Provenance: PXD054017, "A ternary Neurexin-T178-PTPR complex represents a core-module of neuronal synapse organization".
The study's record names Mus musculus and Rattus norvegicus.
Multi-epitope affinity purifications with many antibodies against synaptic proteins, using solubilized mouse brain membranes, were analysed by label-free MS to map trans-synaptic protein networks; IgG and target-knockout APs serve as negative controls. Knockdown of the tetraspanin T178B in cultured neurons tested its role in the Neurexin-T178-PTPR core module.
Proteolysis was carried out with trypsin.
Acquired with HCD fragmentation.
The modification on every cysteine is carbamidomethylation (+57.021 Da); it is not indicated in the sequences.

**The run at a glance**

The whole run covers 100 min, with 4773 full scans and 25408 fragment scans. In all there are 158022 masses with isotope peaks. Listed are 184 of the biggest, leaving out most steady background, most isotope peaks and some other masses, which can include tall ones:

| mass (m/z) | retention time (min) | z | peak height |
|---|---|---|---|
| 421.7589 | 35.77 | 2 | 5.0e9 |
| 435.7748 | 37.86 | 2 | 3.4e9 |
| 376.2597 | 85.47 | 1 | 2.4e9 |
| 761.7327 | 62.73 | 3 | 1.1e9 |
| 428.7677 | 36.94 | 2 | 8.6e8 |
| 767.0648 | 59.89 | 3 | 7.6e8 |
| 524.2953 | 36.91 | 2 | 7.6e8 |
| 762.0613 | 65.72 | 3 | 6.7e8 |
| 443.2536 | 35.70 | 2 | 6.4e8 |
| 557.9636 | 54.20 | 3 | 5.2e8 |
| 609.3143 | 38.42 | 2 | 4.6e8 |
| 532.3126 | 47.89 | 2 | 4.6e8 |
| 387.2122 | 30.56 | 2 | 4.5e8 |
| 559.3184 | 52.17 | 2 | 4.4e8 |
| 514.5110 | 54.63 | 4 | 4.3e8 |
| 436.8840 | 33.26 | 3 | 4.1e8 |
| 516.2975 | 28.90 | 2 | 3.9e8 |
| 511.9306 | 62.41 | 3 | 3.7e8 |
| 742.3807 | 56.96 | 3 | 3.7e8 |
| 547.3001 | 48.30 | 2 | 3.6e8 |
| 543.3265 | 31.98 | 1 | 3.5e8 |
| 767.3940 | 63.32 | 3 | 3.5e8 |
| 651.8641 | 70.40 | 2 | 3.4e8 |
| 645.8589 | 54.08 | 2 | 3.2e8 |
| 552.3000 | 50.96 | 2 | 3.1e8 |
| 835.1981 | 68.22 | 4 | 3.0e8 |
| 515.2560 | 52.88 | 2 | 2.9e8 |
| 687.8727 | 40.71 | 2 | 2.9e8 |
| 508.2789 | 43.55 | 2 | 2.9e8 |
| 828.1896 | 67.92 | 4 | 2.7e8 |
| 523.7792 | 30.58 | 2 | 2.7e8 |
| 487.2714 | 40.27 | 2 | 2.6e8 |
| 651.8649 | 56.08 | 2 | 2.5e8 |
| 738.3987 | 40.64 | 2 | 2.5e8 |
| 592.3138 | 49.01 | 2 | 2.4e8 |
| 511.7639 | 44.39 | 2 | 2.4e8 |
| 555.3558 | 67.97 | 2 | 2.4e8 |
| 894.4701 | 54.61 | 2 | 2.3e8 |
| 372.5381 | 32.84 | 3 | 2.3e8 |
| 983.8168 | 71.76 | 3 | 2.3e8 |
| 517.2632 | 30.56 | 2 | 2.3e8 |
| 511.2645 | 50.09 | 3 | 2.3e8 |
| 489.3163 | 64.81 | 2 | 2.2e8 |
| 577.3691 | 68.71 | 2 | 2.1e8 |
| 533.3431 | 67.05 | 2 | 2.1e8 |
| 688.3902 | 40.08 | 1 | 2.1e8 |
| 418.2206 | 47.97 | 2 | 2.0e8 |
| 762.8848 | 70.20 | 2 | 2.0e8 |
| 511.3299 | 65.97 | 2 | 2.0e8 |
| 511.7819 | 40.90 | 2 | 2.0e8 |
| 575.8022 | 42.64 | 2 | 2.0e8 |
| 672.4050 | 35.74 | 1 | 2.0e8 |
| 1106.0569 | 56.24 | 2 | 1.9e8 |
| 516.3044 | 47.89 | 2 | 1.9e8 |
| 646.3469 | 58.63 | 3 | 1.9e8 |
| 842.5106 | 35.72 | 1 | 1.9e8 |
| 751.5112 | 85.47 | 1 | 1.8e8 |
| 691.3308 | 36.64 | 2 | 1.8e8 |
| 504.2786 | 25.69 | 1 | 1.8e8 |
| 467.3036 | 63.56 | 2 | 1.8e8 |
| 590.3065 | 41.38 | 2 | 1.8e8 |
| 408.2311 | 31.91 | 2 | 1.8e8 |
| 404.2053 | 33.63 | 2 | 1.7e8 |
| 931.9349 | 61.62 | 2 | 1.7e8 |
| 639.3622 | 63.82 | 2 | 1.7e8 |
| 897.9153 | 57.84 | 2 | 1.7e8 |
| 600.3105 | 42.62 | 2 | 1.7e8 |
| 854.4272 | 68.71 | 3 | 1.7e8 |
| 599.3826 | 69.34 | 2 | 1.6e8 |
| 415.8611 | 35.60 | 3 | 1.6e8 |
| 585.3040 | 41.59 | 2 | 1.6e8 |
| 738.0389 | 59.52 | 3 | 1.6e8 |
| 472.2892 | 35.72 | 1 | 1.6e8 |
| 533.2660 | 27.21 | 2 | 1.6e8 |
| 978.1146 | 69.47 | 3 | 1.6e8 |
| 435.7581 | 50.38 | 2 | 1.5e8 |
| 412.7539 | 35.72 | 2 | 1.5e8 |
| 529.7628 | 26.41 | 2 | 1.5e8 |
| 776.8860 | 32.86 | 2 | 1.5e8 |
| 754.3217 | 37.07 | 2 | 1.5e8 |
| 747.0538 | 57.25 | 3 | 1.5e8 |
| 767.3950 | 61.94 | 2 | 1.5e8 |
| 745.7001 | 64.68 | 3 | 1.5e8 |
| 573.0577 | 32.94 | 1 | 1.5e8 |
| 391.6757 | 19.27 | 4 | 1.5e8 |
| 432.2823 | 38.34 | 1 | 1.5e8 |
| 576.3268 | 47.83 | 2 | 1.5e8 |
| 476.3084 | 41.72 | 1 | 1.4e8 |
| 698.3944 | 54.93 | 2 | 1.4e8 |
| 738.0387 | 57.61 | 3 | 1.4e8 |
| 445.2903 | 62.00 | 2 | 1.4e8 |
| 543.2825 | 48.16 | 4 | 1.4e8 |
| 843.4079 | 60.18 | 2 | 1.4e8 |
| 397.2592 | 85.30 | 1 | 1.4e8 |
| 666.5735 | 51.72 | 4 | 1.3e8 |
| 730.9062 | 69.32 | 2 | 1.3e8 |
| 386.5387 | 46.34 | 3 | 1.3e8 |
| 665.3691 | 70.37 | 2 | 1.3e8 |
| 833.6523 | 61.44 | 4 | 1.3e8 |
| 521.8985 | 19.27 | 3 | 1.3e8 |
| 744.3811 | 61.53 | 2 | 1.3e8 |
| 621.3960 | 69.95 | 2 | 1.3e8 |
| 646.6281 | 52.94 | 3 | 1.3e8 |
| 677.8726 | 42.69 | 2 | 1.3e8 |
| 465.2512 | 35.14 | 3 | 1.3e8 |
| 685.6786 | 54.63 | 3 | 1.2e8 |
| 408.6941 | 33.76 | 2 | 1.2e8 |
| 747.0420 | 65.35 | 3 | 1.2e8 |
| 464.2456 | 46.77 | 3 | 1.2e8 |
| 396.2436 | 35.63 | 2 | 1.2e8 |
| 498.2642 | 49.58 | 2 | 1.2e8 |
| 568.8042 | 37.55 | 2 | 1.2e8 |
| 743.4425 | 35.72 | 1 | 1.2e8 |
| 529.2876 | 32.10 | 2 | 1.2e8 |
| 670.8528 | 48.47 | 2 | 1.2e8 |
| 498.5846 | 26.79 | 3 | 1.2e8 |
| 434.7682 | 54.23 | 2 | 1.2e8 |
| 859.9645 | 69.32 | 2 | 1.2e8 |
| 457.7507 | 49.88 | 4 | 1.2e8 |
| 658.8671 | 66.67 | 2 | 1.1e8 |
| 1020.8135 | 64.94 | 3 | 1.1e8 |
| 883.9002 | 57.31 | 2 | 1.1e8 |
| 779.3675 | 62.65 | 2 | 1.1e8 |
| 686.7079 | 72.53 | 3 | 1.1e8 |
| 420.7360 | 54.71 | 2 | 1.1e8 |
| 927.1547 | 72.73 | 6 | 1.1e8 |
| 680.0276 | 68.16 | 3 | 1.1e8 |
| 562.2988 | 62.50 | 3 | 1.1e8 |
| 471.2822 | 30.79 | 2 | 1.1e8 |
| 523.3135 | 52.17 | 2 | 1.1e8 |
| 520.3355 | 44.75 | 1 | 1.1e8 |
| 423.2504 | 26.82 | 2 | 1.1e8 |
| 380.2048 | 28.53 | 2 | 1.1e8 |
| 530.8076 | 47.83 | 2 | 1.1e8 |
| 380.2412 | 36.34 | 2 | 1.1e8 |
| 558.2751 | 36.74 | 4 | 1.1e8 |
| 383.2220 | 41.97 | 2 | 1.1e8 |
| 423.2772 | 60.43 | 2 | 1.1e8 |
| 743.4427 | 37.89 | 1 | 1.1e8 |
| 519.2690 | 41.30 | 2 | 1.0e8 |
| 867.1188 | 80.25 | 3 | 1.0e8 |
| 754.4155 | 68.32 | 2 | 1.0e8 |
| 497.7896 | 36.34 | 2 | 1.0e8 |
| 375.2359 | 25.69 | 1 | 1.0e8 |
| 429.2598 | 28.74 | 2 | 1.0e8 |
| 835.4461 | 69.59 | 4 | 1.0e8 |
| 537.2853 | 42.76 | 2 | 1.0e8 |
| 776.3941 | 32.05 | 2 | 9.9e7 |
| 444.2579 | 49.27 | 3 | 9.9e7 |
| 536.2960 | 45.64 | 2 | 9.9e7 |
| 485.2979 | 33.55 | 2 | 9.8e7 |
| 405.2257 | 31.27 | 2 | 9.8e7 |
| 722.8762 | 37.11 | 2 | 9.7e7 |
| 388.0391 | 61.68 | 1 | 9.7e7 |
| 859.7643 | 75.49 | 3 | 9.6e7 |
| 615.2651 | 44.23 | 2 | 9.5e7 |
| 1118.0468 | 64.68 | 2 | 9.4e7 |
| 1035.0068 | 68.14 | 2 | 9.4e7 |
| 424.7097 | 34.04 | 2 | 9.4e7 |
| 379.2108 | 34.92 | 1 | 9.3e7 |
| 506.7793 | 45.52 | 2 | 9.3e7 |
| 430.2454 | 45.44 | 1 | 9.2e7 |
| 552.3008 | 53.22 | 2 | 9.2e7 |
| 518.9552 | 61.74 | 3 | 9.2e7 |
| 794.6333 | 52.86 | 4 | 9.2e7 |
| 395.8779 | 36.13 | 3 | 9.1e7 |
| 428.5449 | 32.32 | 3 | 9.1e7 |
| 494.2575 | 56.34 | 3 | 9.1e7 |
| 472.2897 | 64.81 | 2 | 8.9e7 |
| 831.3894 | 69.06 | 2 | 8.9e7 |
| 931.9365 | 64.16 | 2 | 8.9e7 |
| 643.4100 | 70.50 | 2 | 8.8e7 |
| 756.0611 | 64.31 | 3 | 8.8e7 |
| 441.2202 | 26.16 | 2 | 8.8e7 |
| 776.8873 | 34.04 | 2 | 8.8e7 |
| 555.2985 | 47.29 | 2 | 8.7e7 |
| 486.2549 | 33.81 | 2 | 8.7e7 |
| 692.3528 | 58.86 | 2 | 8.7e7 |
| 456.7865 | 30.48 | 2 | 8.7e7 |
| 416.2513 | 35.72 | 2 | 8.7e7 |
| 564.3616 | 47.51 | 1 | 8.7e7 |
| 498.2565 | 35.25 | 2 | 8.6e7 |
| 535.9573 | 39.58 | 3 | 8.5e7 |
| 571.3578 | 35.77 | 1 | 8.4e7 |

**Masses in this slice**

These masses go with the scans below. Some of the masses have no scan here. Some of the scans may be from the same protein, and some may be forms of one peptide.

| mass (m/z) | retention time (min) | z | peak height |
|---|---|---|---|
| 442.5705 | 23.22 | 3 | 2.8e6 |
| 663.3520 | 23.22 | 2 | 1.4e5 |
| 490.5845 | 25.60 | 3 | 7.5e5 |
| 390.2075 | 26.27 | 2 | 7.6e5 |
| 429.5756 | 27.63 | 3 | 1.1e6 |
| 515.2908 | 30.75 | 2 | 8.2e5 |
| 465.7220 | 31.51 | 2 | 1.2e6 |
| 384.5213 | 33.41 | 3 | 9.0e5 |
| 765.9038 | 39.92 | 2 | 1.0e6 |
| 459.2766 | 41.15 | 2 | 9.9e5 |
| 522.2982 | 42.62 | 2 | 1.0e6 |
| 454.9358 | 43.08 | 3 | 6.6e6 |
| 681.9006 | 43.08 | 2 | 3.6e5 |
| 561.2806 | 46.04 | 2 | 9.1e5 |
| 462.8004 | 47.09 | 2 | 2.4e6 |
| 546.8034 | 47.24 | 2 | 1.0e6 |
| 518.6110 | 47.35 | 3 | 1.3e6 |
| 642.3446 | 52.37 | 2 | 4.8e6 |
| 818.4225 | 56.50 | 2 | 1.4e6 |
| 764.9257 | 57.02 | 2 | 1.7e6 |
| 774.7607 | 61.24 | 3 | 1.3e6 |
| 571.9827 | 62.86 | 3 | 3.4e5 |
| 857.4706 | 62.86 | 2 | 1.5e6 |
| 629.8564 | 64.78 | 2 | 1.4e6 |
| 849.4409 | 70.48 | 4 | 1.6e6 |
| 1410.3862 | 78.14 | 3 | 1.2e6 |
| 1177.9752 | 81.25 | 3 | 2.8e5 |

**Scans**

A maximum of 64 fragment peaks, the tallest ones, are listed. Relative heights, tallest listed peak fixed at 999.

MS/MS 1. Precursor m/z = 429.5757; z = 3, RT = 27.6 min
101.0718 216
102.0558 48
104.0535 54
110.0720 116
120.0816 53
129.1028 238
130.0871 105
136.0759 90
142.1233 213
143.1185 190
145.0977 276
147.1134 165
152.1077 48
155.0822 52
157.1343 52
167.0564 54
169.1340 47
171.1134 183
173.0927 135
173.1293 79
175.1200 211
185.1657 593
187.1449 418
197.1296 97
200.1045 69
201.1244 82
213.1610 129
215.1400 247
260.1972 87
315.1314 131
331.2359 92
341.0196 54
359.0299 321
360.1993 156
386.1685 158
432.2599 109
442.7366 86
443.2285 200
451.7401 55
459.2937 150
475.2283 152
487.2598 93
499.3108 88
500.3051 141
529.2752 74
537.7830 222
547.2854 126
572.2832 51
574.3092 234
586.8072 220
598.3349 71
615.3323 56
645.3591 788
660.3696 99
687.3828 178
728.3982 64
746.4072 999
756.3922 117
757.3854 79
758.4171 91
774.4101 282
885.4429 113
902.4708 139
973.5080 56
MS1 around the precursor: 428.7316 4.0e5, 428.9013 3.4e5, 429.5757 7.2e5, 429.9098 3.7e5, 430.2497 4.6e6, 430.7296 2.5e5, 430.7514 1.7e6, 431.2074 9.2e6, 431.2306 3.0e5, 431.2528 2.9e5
Top candidate: LVTAQNLDREK - almost certain
Protein: Protocadherin gamma a7 (Pcdhga7, I6LBX4, Rattus norvegicus)
Explained peaks: Q immonium 101.0718, E immonium 102.0558, y1-H2O 129.1028, y1-NH3 130.0871, y1 147.1134, a2 185.1657, b2 213.1610, y3 432.2599, y7-H2O^2 442.7366, y7-NH3^2 443.2285, y7^2 451.7401, y8^2 487.2598, y4-H2O 529.2752, y9^2 537.7830, y4 547.2854, y5 660.3696, y6-NH3 757.3854, y6 774.4101, y7-NH3 885.4429, y7 902.4708, y8 973.5080

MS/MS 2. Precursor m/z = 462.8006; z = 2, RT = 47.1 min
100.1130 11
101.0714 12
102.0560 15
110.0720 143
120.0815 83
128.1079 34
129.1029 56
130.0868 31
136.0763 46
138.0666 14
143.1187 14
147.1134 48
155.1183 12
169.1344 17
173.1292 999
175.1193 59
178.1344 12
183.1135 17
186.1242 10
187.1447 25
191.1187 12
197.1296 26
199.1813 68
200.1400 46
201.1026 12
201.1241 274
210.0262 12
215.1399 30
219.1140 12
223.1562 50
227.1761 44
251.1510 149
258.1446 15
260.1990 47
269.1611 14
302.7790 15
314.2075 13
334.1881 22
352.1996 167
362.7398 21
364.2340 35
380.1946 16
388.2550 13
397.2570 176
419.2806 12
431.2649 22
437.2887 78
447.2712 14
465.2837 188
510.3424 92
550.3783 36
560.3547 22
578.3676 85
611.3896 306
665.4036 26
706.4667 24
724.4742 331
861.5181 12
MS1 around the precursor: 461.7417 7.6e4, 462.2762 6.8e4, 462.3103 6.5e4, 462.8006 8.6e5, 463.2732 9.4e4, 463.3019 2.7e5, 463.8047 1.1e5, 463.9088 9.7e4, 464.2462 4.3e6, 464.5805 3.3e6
Top candidate: SLITLHLK - almost certain
Protein: Leucine rich repeat and Ig domain containing 2 (Lingo2, M0R752, Rattus norvegicus)
Explained peaks: H immonium 110.0720, y1-H2O 129.1029, y1-NH3 130.0868, y1 147.1134, a2 173.1292, b2-H2O 183.1135, int(IT-CO) 187.1447, int(IT-H2O) 197.1296, int(LI-CO) 199.1813, b2 201.1241, int(IT) 215.1399, int(LH-CO) 223.1562, int(LI) 227.1761, int(LH) 251.1510, y2 260.1990, b3 314.2075, int(TLH-H2O) 334.1881, int(TLH) 352.1996, y6^2 362.7398, int(LHL) 364.2340, y3 397.2570, y7^2 419.2806, int(ITLH) 465.2837, y4 510.3424, y5 611.3896, b6 665.4036, y6-H2O 706.4667, y6 724.4742

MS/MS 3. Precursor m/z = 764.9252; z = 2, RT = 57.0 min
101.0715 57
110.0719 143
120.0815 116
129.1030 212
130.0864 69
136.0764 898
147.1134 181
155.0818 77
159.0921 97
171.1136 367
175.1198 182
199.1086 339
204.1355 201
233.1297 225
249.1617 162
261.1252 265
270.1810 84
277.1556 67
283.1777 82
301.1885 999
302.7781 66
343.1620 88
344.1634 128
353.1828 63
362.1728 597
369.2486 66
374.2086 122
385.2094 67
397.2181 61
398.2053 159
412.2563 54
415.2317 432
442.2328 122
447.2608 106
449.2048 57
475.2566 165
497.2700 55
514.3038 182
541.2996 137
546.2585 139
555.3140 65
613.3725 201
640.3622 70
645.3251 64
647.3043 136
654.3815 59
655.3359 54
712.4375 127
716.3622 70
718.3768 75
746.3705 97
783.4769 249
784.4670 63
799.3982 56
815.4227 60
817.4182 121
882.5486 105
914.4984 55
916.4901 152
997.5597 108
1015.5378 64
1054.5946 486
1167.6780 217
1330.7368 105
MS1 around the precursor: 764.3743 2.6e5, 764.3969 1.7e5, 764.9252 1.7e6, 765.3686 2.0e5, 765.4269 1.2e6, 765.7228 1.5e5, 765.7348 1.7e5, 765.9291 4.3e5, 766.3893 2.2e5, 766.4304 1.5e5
Top candidate: TPYLGDVAVVVNPGK - almost certain
Protein: Dihydropyrimidinase-related protein 5 (Dpysl5, Q9JHU0, Rattus norvegicus)
Explained peaks: y1-H2O 129.1030, y1-NH3 130.0864, Y immonium 136.0764, y1 147.1134, int(PG) 155.0818, a2 171.1136, b2 199.1086, y2 204.1355, int(PY-CO) 233.1297, int(YL-CO) 249.1617, int(PY) 261.1252, int(VAV) 270.1810, int(YL) 277.1556, y3-H2O 283.1777, y3 301.1885, int(GDVA) 343.1620, b3-H2O 344.1634, b3 362.1728, int(VAVV) 369.2486, int(PYL) 374.2086, int(LGDV) 385.2094, y4-H2O 397.2181, y4-NH3 398.2053, int(VVVN) 412.2563, y4 415.2317, a4 447.2608, int(YLGD) 449.2048, b4 475.2566, y5-NH3 497.2700, y5 514.3038, int(PYLGD) 546.2585, y6 613.3725, int(PYLGDV) 645.3251, b6 647.3043, y7 712.4375, a7 718.3768, b7 746.3705, y8 783.4769, b8-H2O 799.3982, b8 817.4182, y9 882.5486, b9 916.4901, y11 1054.5946, y12 1167.6780, y13 1330.7368

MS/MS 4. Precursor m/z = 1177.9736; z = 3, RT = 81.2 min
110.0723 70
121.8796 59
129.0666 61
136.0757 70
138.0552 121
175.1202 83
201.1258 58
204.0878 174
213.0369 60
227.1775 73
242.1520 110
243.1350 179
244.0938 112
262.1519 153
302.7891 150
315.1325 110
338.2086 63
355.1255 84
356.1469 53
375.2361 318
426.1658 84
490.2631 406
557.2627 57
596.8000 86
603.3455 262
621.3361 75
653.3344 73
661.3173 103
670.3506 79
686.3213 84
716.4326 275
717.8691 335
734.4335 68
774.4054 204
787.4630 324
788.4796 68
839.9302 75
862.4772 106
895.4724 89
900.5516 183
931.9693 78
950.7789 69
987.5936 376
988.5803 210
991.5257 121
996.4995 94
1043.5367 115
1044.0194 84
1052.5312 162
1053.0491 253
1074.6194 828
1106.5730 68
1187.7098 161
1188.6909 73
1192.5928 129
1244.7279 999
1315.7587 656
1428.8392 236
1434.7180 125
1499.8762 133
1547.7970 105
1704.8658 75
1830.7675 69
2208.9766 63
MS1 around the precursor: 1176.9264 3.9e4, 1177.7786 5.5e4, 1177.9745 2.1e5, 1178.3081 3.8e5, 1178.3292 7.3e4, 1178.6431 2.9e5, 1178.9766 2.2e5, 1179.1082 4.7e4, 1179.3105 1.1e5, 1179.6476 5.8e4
Top candidate: LQELHLQENSIELLEDQALAGLSSLALLDLSR - almost certain
Protein: Leucine-rich repeat-containing protein 24 (Lrrc24, Q8BHA1, Mus musculus)
Explained peaks: H immonium 110.0723, int(AG) 129.0666, y1 175.1202, int(LL) 227.1775, b2 242.1520, int(EL) 243.1350, int(EN) 244.0938, y2 262.1519, int(DQA) 315.1325, y3 375.2361, y4 490.2631, b10^2 596.8000, y5 603.3455, b5 621.3361, b11^2 653.3344, y6 716.4326, b12^2 717.8691, b6 734.4335, b13^2 774.4054, y7 787.4630, b7 862.4772, b15^2 895.4724, y8 900.5516, y9 987.5936, b8 991.5257, b18-H2O^2 1043.5367, b18-NH3^2 1044.0194, b18^2 1052.5312, y10 1074.6194, y11 1187.7098, b10 1192.5928, y12 1244.7279, y13 1315.7587, y14 1428.8392, b12 1434.7180, y15 1499.8762, b13 1547.7970

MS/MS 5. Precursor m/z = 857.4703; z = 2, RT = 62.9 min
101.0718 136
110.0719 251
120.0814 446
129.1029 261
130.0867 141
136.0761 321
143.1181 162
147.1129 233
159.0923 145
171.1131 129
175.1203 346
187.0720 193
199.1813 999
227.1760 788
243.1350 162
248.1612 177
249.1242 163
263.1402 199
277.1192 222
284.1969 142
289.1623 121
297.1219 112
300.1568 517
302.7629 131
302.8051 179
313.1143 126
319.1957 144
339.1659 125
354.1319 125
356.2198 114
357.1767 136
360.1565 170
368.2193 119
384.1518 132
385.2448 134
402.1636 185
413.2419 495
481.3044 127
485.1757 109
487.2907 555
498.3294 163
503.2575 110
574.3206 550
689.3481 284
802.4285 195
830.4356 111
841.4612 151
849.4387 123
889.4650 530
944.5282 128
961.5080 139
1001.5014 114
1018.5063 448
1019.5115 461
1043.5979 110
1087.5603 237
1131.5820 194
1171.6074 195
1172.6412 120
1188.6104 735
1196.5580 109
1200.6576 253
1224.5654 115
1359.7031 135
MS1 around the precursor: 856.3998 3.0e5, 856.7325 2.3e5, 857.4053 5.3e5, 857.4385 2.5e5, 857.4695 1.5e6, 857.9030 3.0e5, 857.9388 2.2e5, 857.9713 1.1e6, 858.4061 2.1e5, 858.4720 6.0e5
Top candidate: LLEGIGLESLDSPAATK - almost certain
Protein: DnaJ heat shock protein family (Hsp40) member C13 (Dnajc13, A0A8I6AFJ7, Rattus norvegicus)
Explained peaks: y1-H2O 129.1029, y1-NH3 130.0867, int(GI-CO) 143.1181, y1 147.1129, int(GI) 171.1131, int(EG) 187.0720, a2 199.1813, b2 227.1760, int(LE) 243.1350, y2 248.1612, int(IGL) 284.1969, int(LEG) 300.1568, y3 319.1957, b3 356.2198, int(EGIG) 357.1767, a4 385.2448, b4 413.2419, y5 487.2907, y6 574.3206, y7 689.3481, y8 802.4285, y9 889.4650, y10 1018.5063, y10 iso1 1019.5115, y11 1131.5820, y12 1188.6104

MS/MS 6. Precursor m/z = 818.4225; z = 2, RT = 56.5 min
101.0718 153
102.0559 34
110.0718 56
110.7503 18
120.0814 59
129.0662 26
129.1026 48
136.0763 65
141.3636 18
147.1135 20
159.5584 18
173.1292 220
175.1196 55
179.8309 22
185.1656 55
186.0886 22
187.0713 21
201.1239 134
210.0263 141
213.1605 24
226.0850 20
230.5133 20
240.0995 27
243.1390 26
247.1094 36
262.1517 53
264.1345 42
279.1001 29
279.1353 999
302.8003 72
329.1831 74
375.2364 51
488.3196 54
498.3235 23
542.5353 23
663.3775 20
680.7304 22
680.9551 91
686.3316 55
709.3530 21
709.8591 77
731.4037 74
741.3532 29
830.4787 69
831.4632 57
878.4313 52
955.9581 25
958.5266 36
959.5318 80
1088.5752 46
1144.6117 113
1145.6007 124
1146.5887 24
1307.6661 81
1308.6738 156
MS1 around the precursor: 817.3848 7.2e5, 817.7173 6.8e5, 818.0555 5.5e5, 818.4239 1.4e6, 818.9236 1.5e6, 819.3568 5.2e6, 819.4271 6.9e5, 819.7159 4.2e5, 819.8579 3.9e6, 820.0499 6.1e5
Top candidate: SLQYGEQVNEILSR - almost certain
Protein: DnaJ heat shock protein family (Hsp40) member C13 (Dnajc13, A0A8I6AFJ7, Rattus norvegicus)
Explained peaks: Q immonium 101.0718, E immonium 102.0559, Y immonium 136.0763, a2 173.1292, y1 175.1196, b2 201.1239, y2 262.1517, b3 329.1831, y3 375.2364, y4 488.3196, y12-H2O^2 709.3530, y12-NH3^2 709.8591, y6 731.4037, y7 830.4787, y8 958.5266, y10 1144.6117, y11 1307.6661

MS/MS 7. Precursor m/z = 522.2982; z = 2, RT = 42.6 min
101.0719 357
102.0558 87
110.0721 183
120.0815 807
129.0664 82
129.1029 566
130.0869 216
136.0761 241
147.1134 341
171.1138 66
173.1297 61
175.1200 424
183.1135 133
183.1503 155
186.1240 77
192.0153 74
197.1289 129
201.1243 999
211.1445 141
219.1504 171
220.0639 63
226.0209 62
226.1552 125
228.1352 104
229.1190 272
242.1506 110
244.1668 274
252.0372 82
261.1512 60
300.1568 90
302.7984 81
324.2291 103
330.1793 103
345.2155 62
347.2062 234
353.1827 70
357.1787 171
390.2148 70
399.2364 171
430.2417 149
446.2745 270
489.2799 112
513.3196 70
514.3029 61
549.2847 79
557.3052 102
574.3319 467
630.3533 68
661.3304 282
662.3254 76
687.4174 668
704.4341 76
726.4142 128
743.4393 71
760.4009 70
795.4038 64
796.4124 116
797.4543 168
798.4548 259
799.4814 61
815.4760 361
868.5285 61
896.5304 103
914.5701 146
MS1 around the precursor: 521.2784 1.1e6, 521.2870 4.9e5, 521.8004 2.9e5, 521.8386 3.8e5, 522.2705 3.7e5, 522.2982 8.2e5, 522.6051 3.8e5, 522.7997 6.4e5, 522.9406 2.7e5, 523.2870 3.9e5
Top candidate: DLQLQVTAR - almost certain
Protein: Protocadherin gamma a7 (Pcdhga7, I6LBX4, Rattus norvegicus)
Explained peaks: Q immonium 101.0719, y1 175.1200, a2 201.1243, b2 229.1190, y3-NH3 330.1793, y3 347.2062, b3 357.1787, y7-H2O^2 399.2364, y4 446.2745, y5-NH3 557.3052, y5 574.3319, y6 687.4174, y7-NH3 798.4548, y7 815.4760

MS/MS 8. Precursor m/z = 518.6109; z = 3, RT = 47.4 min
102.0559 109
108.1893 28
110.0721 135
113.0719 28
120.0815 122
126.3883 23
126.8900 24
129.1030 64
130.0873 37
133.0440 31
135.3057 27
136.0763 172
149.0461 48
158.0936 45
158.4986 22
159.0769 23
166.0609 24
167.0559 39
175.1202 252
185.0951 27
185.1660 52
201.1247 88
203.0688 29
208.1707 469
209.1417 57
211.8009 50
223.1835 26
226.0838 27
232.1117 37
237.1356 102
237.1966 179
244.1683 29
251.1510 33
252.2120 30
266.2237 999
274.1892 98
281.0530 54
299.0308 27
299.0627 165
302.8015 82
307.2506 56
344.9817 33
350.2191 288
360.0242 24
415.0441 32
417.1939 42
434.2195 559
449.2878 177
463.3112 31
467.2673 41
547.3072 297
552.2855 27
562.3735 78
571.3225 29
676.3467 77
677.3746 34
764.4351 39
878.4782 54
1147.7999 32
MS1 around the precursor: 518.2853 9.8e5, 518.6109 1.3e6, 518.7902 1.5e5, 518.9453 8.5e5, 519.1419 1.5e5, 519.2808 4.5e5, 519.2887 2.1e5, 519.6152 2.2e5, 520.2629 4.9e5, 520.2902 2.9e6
Top candidate: VIHVLSDNELCVR - almost certain
Protein: DnaJ heat shock protein family (Hsp40) member C13 (Dnajc13, A0A8I6AFJ7, Rattus norvegicus)
Explained peaks: E immonium 102.0559, H immonium 110.0721, C(cam) immonium 133.0440, y1-NH3 158.0936, y1 175.1202, a2 185.1660, y2 274.1892, b3 350.2191, y3-NH3 417.1939, y3 434.2195, b4 449.2878, y4 547.3072, b10-NH3^2 552.2855, b5 562.3735, y5 676.3467, b7 764.4351, b8 878.4782

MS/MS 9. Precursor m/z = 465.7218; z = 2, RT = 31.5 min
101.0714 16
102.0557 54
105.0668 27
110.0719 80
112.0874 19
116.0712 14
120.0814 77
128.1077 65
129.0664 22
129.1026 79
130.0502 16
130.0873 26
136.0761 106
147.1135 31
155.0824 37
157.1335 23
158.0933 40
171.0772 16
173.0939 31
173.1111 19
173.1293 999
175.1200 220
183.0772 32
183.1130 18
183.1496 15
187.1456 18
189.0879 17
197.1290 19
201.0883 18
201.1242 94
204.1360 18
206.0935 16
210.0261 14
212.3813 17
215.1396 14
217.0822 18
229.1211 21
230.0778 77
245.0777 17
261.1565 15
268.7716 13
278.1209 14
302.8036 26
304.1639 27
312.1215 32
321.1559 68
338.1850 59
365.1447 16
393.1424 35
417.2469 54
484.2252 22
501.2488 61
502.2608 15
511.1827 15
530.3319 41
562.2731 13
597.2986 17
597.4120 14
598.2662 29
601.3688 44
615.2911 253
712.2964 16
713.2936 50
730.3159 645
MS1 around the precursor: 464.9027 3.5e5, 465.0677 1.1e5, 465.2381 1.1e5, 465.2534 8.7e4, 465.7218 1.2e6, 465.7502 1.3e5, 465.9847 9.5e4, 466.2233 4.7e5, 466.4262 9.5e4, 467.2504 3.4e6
Top candidate: SIDNYYR - almost certain
Protein: Protocadherin gamma a7 (Pcdhga7, I6LBX4, Rattus norvegicus)
Explained peaks: R-NH3 immonium 112.0874, Y immonium 136.0761, y1-NH3 158.0933, a2 173.1293, y1 175.1200, b2-H2O 183.1130, b2 201.1242, int(ID) 229.1211, int(DN) 230.0778, y2-NH3 321.1559, y2 338.1850, int(DNY) 393.1424, y3-NH3 484.2252, y3 501.2488, y4-NH3 598.2662, y4 615.2911, y5-NH3 713.2936, y5 730.3159

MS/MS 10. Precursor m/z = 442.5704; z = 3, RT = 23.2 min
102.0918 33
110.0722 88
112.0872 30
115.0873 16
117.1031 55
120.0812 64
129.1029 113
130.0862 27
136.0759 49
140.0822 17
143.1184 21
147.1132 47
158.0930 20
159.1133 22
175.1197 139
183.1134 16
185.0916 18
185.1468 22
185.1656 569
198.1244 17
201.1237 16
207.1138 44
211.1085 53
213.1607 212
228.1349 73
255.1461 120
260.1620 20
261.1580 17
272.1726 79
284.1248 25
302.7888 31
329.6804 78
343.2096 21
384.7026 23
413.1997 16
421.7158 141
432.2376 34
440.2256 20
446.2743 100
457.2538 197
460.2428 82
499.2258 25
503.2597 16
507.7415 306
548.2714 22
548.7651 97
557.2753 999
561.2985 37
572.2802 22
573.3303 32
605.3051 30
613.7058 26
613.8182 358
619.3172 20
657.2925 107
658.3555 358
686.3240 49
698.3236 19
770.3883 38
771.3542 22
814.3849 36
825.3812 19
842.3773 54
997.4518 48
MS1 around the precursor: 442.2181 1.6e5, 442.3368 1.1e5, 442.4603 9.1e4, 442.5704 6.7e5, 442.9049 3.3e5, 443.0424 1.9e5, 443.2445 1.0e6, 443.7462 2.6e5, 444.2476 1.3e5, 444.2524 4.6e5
Top candidate: VLVGDRNDNAPR - almost certain
Protein: Pcdhgb7 protein (Pcdhgb7, Q6NXY6, Mus musculus)
Explained peaks: R-NH3 immonium 112.0872, y1-NH3 158.0930, y1 175.1197, a2 185.1656, b2 213.1607, y2-NH3 255.1461, y2 272.1726, y3 343.2096, y7-NH3^2 413.1997, y7^2 421.7158, y4-NH3 440.2256, y4 457.2538, y9-NH3^2 499.2258, y9^2 507.7415, y10-H2O^2 548.2714, y10-NH3^2 548.7651, y10^2 557.2753, y5 572.2802, y11-NH3^2 605.3051, y11^2 613.8182, y6 686.3240, y9-NH3 997.4518

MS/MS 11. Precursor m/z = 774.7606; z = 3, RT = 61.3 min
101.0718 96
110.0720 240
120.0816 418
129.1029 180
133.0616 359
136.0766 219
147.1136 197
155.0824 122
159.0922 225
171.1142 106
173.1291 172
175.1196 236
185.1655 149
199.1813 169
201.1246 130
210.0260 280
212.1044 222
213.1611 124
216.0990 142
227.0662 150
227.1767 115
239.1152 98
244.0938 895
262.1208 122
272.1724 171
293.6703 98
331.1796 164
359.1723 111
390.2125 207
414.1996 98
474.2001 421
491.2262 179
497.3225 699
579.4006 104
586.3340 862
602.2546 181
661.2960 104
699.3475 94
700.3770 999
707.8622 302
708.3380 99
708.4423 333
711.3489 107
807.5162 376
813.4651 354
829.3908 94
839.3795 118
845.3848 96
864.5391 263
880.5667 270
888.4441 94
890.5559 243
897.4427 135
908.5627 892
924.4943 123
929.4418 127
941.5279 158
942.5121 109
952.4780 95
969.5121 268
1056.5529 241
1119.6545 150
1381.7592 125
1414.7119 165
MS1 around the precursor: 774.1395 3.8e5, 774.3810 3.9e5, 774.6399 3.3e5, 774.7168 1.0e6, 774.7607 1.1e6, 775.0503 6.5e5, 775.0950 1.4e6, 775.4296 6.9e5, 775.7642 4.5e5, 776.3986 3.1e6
Top candidate: RPVILEVTPGGFDQINPVTNR - almost certain
Protein: DnaJ heat shock protein family (Hsp40) member C13 (Dnajc13, A0A8I6AFJ7, Rattus norvegicus)
Explained peaks: Q immonium 101.0718, F immonium 120.0816, int(PG) 155.0824, int(VT-CO) 173.1291, y1 175.1196, int(VI-CO) 185.1655, int(IL-CO) 199.1813, int(VT) 201.1246, int(NP) 212.1044, int(VI) 213.1611, int(TN) 216.0990, int(IL) 227.1767, int(DQ) 244.0938, int(GGF) 262.1208, y5^2 293.6703, int(PGGF) 359.1723, y3 390.2125, int(PGGFD) 474.2001, b5 579.4006, y5 586.3340, y13-NH3^2 699.3475, y6 700.3770, y13^2 707.8622, b6 708.4423, b7 807.5162, y7 813.4651, a8 880.5667, b8-H2O 890.5559, b8 908.5627, y8-NH3 924.4943, y8 941.5279, y9 1056.5529, b11 1119.6545, b13 1381.7592, y13 1414.7119

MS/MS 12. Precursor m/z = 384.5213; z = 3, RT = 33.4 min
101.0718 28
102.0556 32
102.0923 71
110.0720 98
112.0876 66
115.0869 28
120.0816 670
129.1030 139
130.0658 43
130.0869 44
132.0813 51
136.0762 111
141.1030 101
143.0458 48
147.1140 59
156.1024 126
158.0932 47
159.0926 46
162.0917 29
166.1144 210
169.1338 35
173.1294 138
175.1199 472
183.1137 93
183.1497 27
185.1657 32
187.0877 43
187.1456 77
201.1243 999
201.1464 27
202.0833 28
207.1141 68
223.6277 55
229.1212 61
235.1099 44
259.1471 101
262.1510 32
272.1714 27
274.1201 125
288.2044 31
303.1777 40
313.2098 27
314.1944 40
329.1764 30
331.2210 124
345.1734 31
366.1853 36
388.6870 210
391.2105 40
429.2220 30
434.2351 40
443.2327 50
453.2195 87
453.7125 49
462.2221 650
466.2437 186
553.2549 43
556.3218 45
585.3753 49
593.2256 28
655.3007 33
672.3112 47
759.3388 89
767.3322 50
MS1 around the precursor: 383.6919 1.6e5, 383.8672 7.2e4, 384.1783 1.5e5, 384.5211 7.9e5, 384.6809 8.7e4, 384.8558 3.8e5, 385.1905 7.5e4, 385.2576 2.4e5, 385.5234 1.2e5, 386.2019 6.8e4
Top candidate: DIFSNEDRR - almost certain
Protein: Sodium/potassium/calcium exchanger 3 (Slc24a3, Q99PD7, Mus musculus)
Explained peaks: E immonium 102.0556, R-NH3 immonium 112.0876, F immonium 120.0816, y1-NH3 158.0932, y2^2 166.1144, y1 175.1199, a2 201.1243, int(SN) 202.0833, int(FS-CO) 207.1141, y3^2 223.6277, b2 229.1212, int(FS) 235.1099, y2-H2O 313.2098, y2-NH3 314.1944, y2 331.2210, y5^2 345.1734, y6^2 388.6870, y3-NH3 429.2220, y7-H2O^2 453.2195, y7-NH3^2 453.7125, y7^2 462.2221, y5-NH3 672.3112, y6-NH3 759.3388

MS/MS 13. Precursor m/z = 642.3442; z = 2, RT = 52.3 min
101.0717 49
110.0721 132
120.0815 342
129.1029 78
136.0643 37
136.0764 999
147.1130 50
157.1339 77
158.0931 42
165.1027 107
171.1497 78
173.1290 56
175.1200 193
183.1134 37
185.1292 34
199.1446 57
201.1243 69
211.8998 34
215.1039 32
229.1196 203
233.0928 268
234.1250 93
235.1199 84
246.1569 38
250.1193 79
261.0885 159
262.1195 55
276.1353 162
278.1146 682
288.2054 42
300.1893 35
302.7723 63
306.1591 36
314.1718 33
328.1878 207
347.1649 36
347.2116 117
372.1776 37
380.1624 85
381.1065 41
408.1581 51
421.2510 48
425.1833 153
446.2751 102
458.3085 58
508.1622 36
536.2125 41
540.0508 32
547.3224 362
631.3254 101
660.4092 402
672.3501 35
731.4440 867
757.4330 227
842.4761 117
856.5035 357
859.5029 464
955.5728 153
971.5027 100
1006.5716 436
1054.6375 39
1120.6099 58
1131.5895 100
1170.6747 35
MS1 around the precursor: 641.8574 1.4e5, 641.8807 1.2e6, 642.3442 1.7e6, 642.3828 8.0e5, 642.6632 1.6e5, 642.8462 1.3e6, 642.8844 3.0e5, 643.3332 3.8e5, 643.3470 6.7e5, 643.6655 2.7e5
Top candidate: YNFQALTVTAR - almost certain
Protein: Contactin associated protein 2 (Cntnap2, A0A8I6GH02, Rattus norvegicus)
Explained peaks: Q immonium 101.0717, F immonium 120.0815, Y immonium 136.0764, int(AL-CO) 157.1339, y1-NH3 158.0931, int(TV-CO) 173.1290, y1 175.1200, int(TV-H2O) 183.1134, int(AL) 185.1292, int(TV) 201.1243, int(NF-CO) 234.1250, y2 246.1569, a2 250.1193, b2-NH3 261.0885, int(NF) 262.1195, int(FQ) 276.1353, b2 278.1146, b3-NH3 408.1581, y8-H2O^2 421.2510, b3 425.1833, y4 446.2751, b4-NH3 536.2125, y5 547.3224, y6 660.4092, y7 731.4440, y8-NH3 842.4761, y8 859.5029, y9 1006.5716, y10 1120.6099
Probably co-isolated: IDVVVNNAGILR (2+), giving b2 229.1196, y2 288.2054, b3 328.1878, y4 458.3085, y7 757.4330, y8 856.5035, y9 955.5728, y10 1054.6375

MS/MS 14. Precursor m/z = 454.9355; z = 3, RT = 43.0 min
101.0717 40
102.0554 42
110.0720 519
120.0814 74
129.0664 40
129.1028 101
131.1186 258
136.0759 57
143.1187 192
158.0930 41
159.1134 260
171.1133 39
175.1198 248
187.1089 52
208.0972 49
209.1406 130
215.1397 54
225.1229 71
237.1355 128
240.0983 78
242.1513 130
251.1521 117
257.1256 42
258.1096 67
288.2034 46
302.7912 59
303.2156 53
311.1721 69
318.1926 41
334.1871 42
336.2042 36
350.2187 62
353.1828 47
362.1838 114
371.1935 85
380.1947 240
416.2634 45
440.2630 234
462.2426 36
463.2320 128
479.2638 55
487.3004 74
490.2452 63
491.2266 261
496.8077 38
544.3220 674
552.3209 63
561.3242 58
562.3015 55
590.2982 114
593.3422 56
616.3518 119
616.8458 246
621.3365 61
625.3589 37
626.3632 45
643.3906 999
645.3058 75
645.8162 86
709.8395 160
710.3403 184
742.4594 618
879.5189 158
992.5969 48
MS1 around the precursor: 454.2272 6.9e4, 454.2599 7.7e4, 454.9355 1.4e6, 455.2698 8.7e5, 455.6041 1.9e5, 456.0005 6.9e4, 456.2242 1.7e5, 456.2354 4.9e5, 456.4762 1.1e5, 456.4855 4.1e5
Top candidate: LQELHVVGAQLR - almost certain
Protein: Leucine rich repeat and Ig domain containing 2 (Lingo2, M0R752, Rattus norvegicus)
Explained peaks: Q immonium 101.0717, E immonium 102.0554, H immonium 110.0720, int(GA) 129.0664, y1-NH3 158.0930, y1 175.1198, int(HV-CO) 209.1406, b2-NH3 225.1229, int(HV) 237.1355, int(QE-H2O) 240.0983, b2 242.1513, int(LH) 251.1521, int(GAQ) 257.1256, int(QE) 258.1096, y2 288.2034, b5^2 311.1721, int(HVV) 336.2042, int(LHV) 350.2187, b3-H2O 353.1828, int(ELH-H2O) 362.1838, b3 371.1935, int(ELH) 380.1947, y3 416.2634, y8^2 440.2630, int(ELHV) 479.2638, y4 487.3004, y9^2 496.8077, y5 544.3220, y10-H2O^2 552.3209, y10^2 561.3242, a5 593.3422, y11-H2O^2 616.3518, y11-NH3^2 616.8458, b5 621.3365, y11^2 625.3589, y6-NH3 626.3632, y6 643.3906, y7 742.4594, y8 879.5189, y9 992.5969

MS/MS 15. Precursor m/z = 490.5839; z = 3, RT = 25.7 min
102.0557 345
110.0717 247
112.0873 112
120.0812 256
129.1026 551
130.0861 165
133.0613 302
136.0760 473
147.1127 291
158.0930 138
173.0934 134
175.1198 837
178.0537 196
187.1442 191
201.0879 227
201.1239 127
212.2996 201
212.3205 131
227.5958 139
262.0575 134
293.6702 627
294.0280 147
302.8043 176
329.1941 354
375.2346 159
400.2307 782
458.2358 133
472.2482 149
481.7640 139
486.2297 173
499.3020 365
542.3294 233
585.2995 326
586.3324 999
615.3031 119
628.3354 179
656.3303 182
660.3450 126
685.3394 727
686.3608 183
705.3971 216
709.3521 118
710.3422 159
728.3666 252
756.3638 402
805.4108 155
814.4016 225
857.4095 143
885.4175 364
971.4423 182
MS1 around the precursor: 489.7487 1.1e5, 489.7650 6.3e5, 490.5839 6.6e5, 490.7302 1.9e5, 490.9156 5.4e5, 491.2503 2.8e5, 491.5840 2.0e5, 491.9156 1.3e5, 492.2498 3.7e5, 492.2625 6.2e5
Top candidate: KNN[+0.9840]GAVAEGEVAGPR - more likely than not; else KN[+0.9840]NGAVAEGEVAGPR - less likely
Same sequence; the site is what is uncertain.
Protein: Leucine rich repeat and Ig domain containing 2 (Lingo2, M0R752, Rattus norvegicus)
Explained peaks for the first candidate: E immonium 102.0557, R-NH3 immonium 112.0873, y1-NH3 158.0930, y1 175.1198, y3 329.1941, y4 400.2307, a5 458.2358, b5 486.2297, y5 499.3020, b6 585.2995, y6 628.3354, b7 656.3303, y8 814.4016, b10 971.4423

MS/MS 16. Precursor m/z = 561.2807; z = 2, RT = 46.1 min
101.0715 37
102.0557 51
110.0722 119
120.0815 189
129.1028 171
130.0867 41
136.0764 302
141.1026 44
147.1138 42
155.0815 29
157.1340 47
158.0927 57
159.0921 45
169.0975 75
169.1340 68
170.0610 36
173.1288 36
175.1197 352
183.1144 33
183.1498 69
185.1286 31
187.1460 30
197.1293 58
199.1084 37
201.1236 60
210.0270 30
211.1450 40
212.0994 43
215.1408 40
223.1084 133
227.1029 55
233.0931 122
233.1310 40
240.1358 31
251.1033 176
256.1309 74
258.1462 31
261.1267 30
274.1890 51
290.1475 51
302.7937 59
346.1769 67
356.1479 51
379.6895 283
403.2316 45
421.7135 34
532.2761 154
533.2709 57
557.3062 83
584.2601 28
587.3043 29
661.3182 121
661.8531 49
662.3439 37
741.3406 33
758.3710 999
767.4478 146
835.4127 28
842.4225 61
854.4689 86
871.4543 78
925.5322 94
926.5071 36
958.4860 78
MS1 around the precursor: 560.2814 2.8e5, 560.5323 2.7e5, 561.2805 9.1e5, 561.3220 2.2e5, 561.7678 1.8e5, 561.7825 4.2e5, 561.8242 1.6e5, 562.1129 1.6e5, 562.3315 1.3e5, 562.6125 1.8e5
Top candidate: YSIPEELDR - almost certain
Protein: Pcdhgb7 protein (Pcdhgb7, Q6NXY6, Mus musculus)
Explained peaks: E immonium 102.0557, Y immonium 136.0764, y1-NH3 158.0927, int(SI-CO) 173.1288, y1 175.1197, int(SI-H2O) 183.1144, int(IP-CO) 183.1498, int(PE-CO) 199.1084, int(SI) 201.1236, int(IP) 211.1450, a2 223.1084, int(PE) 227.1029, b2-H2O 233.0931, b2 251.1033, y2 290.1475, b3-H2O 346.1769, int(PEE) 356.1479, y6^2 379.6895, y3 403.2316, y4 532.2761, int(PEELD) 584.2601, y5 661.3182, y6-NH3 741.3406, y6 758.3710, y7 871.4543, y8 958.4860

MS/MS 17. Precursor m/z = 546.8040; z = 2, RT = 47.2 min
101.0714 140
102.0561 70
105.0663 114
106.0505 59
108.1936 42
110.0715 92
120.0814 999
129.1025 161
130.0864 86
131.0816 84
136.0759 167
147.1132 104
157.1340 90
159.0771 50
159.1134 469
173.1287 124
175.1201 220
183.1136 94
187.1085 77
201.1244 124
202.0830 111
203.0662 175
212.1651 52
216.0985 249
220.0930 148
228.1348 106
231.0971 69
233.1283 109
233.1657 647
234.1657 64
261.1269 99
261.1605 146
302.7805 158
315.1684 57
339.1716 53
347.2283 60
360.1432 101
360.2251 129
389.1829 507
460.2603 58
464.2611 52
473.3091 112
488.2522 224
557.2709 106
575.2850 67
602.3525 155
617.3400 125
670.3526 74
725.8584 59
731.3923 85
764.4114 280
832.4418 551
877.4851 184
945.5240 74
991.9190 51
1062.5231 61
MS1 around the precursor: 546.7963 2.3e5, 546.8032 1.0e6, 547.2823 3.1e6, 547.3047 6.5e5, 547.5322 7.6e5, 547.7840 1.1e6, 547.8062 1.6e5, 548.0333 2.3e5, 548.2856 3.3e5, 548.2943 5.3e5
Top candidate: FLTEEINVK - almost certain
Protein: Protocadherin gamma a7 (Pcdhga7, I6LBX4, Rattus norvegicus)
Explained peaks: E immonium 102.0561, F immonium 120.0814, y1-H2O 129.1025, y1-NH3 130.0864, y1 147.1132, a2 233.1657, b2 261.1605, int(TEE) 360.1432, y3 360.2251, y8-H2O^2 464.2611, y4 473.3091, y5 602.3525, y6 731.3923, y7 832.4418, y8 945.5240

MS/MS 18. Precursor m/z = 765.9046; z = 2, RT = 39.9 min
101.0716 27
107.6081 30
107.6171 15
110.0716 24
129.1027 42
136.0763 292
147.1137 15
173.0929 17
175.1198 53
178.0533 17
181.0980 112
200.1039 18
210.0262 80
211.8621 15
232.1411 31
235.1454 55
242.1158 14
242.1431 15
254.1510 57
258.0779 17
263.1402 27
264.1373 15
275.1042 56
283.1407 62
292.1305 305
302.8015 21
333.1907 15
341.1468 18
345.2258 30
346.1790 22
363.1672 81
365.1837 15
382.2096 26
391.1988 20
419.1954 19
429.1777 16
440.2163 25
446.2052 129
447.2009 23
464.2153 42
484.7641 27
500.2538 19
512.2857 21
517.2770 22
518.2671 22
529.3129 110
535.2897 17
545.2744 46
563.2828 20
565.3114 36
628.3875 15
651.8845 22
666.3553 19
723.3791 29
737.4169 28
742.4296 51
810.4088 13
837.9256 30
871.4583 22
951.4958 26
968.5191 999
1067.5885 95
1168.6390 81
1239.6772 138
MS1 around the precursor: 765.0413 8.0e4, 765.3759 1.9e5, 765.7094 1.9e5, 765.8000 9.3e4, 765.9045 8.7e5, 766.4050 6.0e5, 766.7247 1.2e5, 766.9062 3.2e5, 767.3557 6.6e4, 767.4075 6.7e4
Top candidate: YQATVPENVPVGTR - almost certain
Protein: Protocadherin gamma a7 (Pcdhga7, I6LBX4, Rattus norvegicus)
Explained peaks: Q immonium 101.0716, Y immonium 136.0763, int(AT) 173.0929, y1 175.1198, int(QA) 200.1039, int(PVG) 254.1510, a2 264.1373, b2-NH3 275.1042, b2 292.1305, y3 333.1907, int(PEN) 341.1468, b3 363.1672, int(VPEN) 440.2163, b4-H2O 446.2052, b4 464.2153, y9^2 484.7641, y5-NH3 512.2857, y5 529.3129, a5 535.2897, b5-H2O 545.2744, b5 563.2828, y6 628.3875, y7 742.4296, y8 871.4583, y9-NH3 951.4958, y9 968.5191, y10 1067.5885, y11 1168.6390, y12 1239.6772

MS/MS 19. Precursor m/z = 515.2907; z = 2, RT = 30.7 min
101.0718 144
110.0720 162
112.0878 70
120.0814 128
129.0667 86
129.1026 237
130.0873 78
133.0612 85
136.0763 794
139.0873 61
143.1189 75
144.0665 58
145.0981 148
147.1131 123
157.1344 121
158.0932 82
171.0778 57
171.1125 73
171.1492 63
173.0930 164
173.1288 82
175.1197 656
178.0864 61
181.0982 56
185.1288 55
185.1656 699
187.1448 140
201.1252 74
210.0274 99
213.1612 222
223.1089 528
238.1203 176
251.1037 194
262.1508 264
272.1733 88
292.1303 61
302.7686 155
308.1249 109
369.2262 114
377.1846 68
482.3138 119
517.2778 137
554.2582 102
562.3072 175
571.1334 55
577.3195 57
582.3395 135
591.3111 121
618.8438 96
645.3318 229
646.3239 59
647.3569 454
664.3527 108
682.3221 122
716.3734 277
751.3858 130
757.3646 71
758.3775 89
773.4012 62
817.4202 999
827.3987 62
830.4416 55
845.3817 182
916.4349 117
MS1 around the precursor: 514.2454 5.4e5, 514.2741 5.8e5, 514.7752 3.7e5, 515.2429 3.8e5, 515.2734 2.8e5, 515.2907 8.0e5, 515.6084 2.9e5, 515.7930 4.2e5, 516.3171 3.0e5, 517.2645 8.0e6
Against scan 1, this peptide measures about 257.14 Da lighter. Recurring here: scan 1's b2. Shifted by that mass: that scan's y3 to 175.1197 (y1 here), y6 to 517.2778 (y4 here), y7 to 645.3318 (y5 here), y8 to 716.3734 (y6 here).
Top candidate: LVTAQNLDR - highly likely
Protein: Protocadherin gamma a7 (Pcdhga7, I6LBX4, Rattus norvegicus)
Explained peaks: Q immonium 101.0718, R-NH3 immonium 112.0878, y1-NH3 158.0932, y1 175.1197, a2 185.1656, b2 213.1612, y4 517.2778, y5 645.3318, y6 716.3734, y7 817.4202

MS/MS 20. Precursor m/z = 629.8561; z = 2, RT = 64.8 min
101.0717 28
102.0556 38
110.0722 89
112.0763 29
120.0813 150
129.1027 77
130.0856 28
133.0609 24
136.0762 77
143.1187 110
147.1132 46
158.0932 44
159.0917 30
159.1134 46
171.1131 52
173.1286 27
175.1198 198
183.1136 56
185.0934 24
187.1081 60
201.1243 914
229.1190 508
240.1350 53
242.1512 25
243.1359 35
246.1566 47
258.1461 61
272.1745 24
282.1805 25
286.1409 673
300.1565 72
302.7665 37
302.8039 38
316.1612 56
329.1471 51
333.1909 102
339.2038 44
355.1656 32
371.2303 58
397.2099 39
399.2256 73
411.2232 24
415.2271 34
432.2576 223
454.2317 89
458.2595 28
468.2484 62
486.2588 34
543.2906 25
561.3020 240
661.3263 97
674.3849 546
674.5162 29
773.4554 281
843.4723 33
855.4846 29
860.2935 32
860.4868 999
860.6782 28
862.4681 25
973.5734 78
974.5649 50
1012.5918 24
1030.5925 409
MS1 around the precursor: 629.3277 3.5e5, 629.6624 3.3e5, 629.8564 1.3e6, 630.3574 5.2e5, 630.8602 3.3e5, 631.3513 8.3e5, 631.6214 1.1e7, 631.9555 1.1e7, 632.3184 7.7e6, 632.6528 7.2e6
Top candidate: DLGLSVLEVSAR - almost certain
Protein: Pcdhgb7 protein (Pcdhgb7, Q6NXY6, Mus musculus)
Explained peaks: E immonium 102.0556, int(LG-CO) 143.1187, y1-NH3 158.0932, int(SV-CO) 159.1134, int(LG) 171.1131, y1 175.1198, int(SV) 187.1081, a2 201.1243, b2 229.1190, int(LE) 243.1359, y2 246.1566, a3 258.1461, b3 286.1409, y3-NH3 316.1612, y3 333.1909, a4 371.2303, b4 399.2256, y4-NH3 415.2271, y4 432.2576, a5 458.2595, b5-H2O 468.2484, b5 486.2588, y5-H2O 543.2906, y5 561.3020, y6 674.3849, y7 773.4554, y8 860.4868, y9 973.5734, y10-H2O 1012.5918, y10 1030.5925

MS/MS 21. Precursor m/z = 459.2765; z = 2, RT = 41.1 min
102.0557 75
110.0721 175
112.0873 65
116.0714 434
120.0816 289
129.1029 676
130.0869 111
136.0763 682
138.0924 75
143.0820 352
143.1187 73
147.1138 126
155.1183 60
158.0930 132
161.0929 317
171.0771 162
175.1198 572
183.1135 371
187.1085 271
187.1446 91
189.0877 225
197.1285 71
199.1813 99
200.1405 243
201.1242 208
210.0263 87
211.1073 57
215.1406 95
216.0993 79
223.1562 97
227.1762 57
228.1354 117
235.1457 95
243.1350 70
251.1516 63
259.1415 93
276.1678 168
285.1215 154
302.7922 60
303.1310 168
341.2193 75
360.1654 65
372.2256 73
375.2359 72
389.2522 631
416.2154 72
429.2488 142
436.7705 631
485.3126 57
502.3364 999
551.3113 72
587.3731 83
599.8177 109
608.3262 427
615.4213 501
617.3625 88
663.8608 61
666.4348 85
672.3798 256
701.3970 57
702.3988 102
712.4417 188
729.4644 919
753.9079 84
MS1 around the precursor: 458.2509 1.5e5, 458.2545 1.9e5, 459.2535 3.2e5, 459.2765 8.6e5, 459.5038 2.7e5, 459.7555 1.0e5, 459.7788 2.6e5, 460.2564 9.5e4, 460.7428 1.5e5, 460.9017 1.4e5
Top candidate: STNLLLTR - almost certain
Protein: Exocyst complex component 6 (Exoc6, Q8R313, Mus musculus) (or a close relative)
Explained peaks: R-NH3 immonium 112.0873, y1-NH3 158.0930, a2 161.0929, b2-H2O 171.0771, y1 175.1198, int(LT-CO) 187.1446, b2 189.0877, int(LT-H2O) 197.1285, int(LL-CO) 199.1813, int(NL-CO) 200.1405, int(LT) 215.1406, int(TN) 216.0993, int(LL) 227.1762, int(NL) 228.1354, y2-NH3 259.1415, y2 276.1678, b3-H2O 285.1215, b3 303.1310, int(NLL) 341.2193, y3-NH3 372.2256, y3 389.2522, b4 416.2154, y4-NH3 485.3126, y4 502.3364, y5 615.4213, y6-NH3 712.4417, y6 729.4644

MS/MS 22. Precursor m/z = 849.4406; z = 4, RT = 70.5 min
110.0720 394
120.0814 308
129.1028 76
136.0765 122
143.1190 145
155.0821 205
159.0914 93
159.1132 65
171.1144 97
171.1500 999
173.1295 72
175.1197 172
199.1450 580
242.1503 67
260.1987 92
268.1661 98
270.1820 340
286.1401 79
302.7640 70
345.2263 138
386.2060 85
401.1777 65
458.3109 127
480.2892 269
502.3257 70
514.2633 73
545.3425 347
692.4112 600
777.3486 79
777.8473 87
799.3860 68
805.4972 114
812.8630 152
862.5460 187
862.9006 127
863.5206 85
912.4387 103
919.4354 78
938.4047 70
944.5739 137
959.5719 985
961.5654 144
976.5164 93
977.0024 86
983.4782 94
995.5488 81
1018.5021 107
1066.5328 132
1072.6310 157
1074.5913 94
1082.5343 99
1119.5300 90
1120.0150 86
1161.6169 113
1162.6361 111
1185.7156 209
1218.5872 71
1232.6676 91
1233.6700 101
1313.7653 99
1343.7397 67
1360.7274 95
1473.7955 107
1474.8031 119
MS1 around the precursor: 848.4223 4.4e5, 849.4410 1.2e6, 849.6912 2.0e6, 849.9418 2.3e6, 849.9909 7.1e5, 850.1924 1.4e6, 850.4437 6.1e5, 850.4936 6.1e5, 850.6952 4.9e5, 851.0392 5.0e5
Top candidate: VVAVDADSGHNAWLSYHVLQASDPGLFSLGLR - highly likely
Protein: Pcdhgb7 protein (Pcdhgb7, Q6NXY6, Mus musculus)
Explained peaks: H immonium 110.0720, F immonium 120.0814, Y immonium 136.0765, int(VA-CO) 143.1190, int(PG) 155.0821, W immonium 159.0914, int(VA) 171.1144, a2 171.1500, y1 175.1197, b2 199.1450, int(LQ) 242.1503, int(PGL) 268.1661, b3 270.1820, int(AVD) 286.1401, y3 345.2263, y4 458.3109, y9^2 480.2892, y5 545.3425, y6 692.4112, y7 805.4972, y9 959.5719, y10 1074.5913, b23^2 1218.5872, y12 1232.6676, y12 iso1 1233.6700, y13 1360.7274

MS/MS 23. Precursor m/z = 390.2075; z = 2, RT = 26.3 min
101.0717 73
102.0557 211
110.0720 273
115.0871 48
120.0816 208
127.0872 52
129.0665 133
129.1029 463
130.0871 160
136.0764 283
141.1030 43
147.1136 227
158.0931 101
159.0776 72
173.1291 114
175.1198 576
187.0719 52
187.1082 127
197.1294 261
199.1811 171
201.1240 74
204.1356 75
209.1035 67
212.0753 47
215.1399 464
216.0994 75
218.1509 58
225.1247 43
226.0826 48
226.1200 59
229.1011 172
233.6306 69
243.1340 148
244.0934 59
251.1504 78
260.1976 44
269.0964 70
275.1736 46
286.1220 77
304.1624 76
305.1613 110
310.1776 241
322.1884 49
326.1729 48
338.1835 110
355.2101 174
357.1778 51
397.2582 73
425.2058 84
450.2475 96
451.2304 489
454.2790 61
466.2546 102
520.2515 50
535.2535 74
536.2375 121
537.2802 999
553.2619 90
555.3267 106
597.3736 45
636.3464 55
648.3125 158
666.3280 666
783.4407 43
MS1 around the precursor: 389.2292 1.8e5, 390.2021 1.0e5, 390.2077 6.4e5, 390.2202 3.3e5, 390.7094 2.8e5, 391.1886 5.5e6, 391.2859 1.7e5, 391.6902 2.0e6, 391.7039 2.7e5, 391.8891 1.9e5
Top candidate: IESGAFR - about even; else LESGAFR - about even
These differ only by I and L, which have the same mass.
Protein: Leucine-rich repeat-containing protein 24 (Lrrc24, Q8BHA1, Mus musculus) (or a close relative)
Explained peaks for the first candidate: E immonium 102.0557, F immonium 120.0816, y1-NH3 158.0931, y1 175.1198, a2 215.1399, int(SGA) 216.0994, b2-H2O 225.1247, b2 243.1340, y2-NH3 305.1613, y2 322.1884, y4 450.2475, y5-NH3 520.2515, y5 537.2802, y6-H2O 648.3125, y6 666.3280

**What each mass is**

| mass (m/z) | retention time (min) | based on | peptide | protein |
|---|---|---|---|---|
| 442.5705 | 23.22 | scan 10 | VLVGDRNDNAPR | Pcdhgb7 |
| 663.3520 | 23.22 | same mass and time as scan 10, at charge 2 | VLVGDRNDNAPR | Pcdhgb7 |
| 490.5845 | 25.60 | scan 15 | KNN[+0.9840]GAVAEGEVAGPR (site uncertain) | Lingo2 |
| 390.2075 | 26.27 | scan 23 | IESGAFR (I or L uncertain) | Lrrc24 (or a close relative) |
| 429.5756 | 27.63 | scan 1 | LVTAQNLDREK | Pcdhga7 |
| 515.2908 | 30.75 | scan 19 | LVTAQNLDR | Pcdhga7 |
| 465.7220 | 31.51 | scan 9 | SIDNYYR | Pcdhga7 |
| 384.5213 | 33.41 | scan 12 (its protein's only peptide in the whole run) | DIFSNEDRR | Slc24a3 (rests on one peptide) |
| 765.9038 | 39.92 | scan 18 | YQATVPENVPVGTR | Pcdhga7 |
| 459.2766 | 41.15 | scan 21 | STNLLLTR | Exoc6 (or a close relative) |
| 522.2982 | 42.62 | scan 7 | DLQLQVTAR | Pcdhga7 |
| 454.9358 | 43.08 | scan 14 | LQELHVVGAQLR | Lingo2 |
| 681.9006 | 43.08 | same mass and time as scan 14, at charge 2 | LQELHVVGAQLR | Lingo2 |
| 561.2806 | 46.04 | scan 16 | YSIPEELDR | Pcdhgb7 |
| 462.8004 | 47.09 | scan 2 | SLITLHLK | Lingo2 |
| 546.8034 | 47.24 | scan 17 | FLTEEINVK | Pcdhga7 |
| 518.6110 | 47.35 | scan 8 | VIHVLSDNELCVR | Dnajc13 |
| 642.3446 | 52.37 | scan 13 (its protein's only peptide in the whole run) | YNFQALTVTAR | Cntnap2 (rests on one peptide) |
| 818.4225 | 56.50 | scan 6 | SLQYGEQVNEILSR | Dnajc13 |
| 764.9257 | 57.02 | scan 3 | TPYLGDVAVVVNPGK | Dpysl5 |
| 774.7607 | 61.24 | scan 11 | RPVILEVTPGGFDQINPVTNR | Dnajc13 |
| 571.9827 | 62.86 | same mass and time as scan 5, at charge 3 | LLEGIGLESLDSPAATK | Dnajc13 |
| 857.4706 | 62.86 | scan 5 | LLEGIGLESLDSPAATK | Dnajc13 |
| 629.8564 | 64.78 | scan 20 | DLGLSVLEVSAR | Pcdhgb7 |
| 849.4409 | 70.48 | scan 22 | VVAVDADSGHNAWLSYHVLQASDPGLFSLGLR | Pcdhgb7 |
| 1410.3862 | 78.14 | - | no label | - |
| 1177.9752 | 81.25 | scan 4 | LQELHLQENSIELLEDQALAGLSSLALLDLSR | Lrrc24 |

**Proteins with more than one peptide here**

- Scans 1, 7, 9, 17, 18 and 19: 6 peptides of Protocadherin gamma a7 (Pcdhga7, I6LBX4, Rattus norvegicus). These scans cover residues 135-143, 249-262, 399-416 and 529-537 of its 934 residues.
- Scans 2, 14 and 15: 3 peptides of Leucine rich repeat and Ig domain containing 2 (Lingo2, M0R752, Rattus norvegicus). These scans cover residues 202-209, 299-310 and 585-599 of its 606 residues.
- Scans 4 and 23: 2 peptides of Leucine-rich repeat-containing protein 24 (Lrrc24, Q8BHA1, Mus musculus). These scans cover residues 97-103 and 156-187 of its 521 residues. 1 of the peptides could also come from a close relative.
- Scans 5, 6, 8 and 11: 4 peptides of DnaJ heat shock protein family (Hsp40) member C13 (Dnajc13, A0A8I6AFJ7, Rattus norvegicus). These scans cover residues 126-146, 2080-2092, 2148-2164 and 2177-2190 of its 2251 residues.
- Scans 10, 16, 20 and 22: 4 peptides of Pcdhgb7 protein (Pcdhgb7, Q6NXY6, Mus musculus). These scans cover residues 35-43, 53-64, 550-561 and 591-622 of its 931 residues.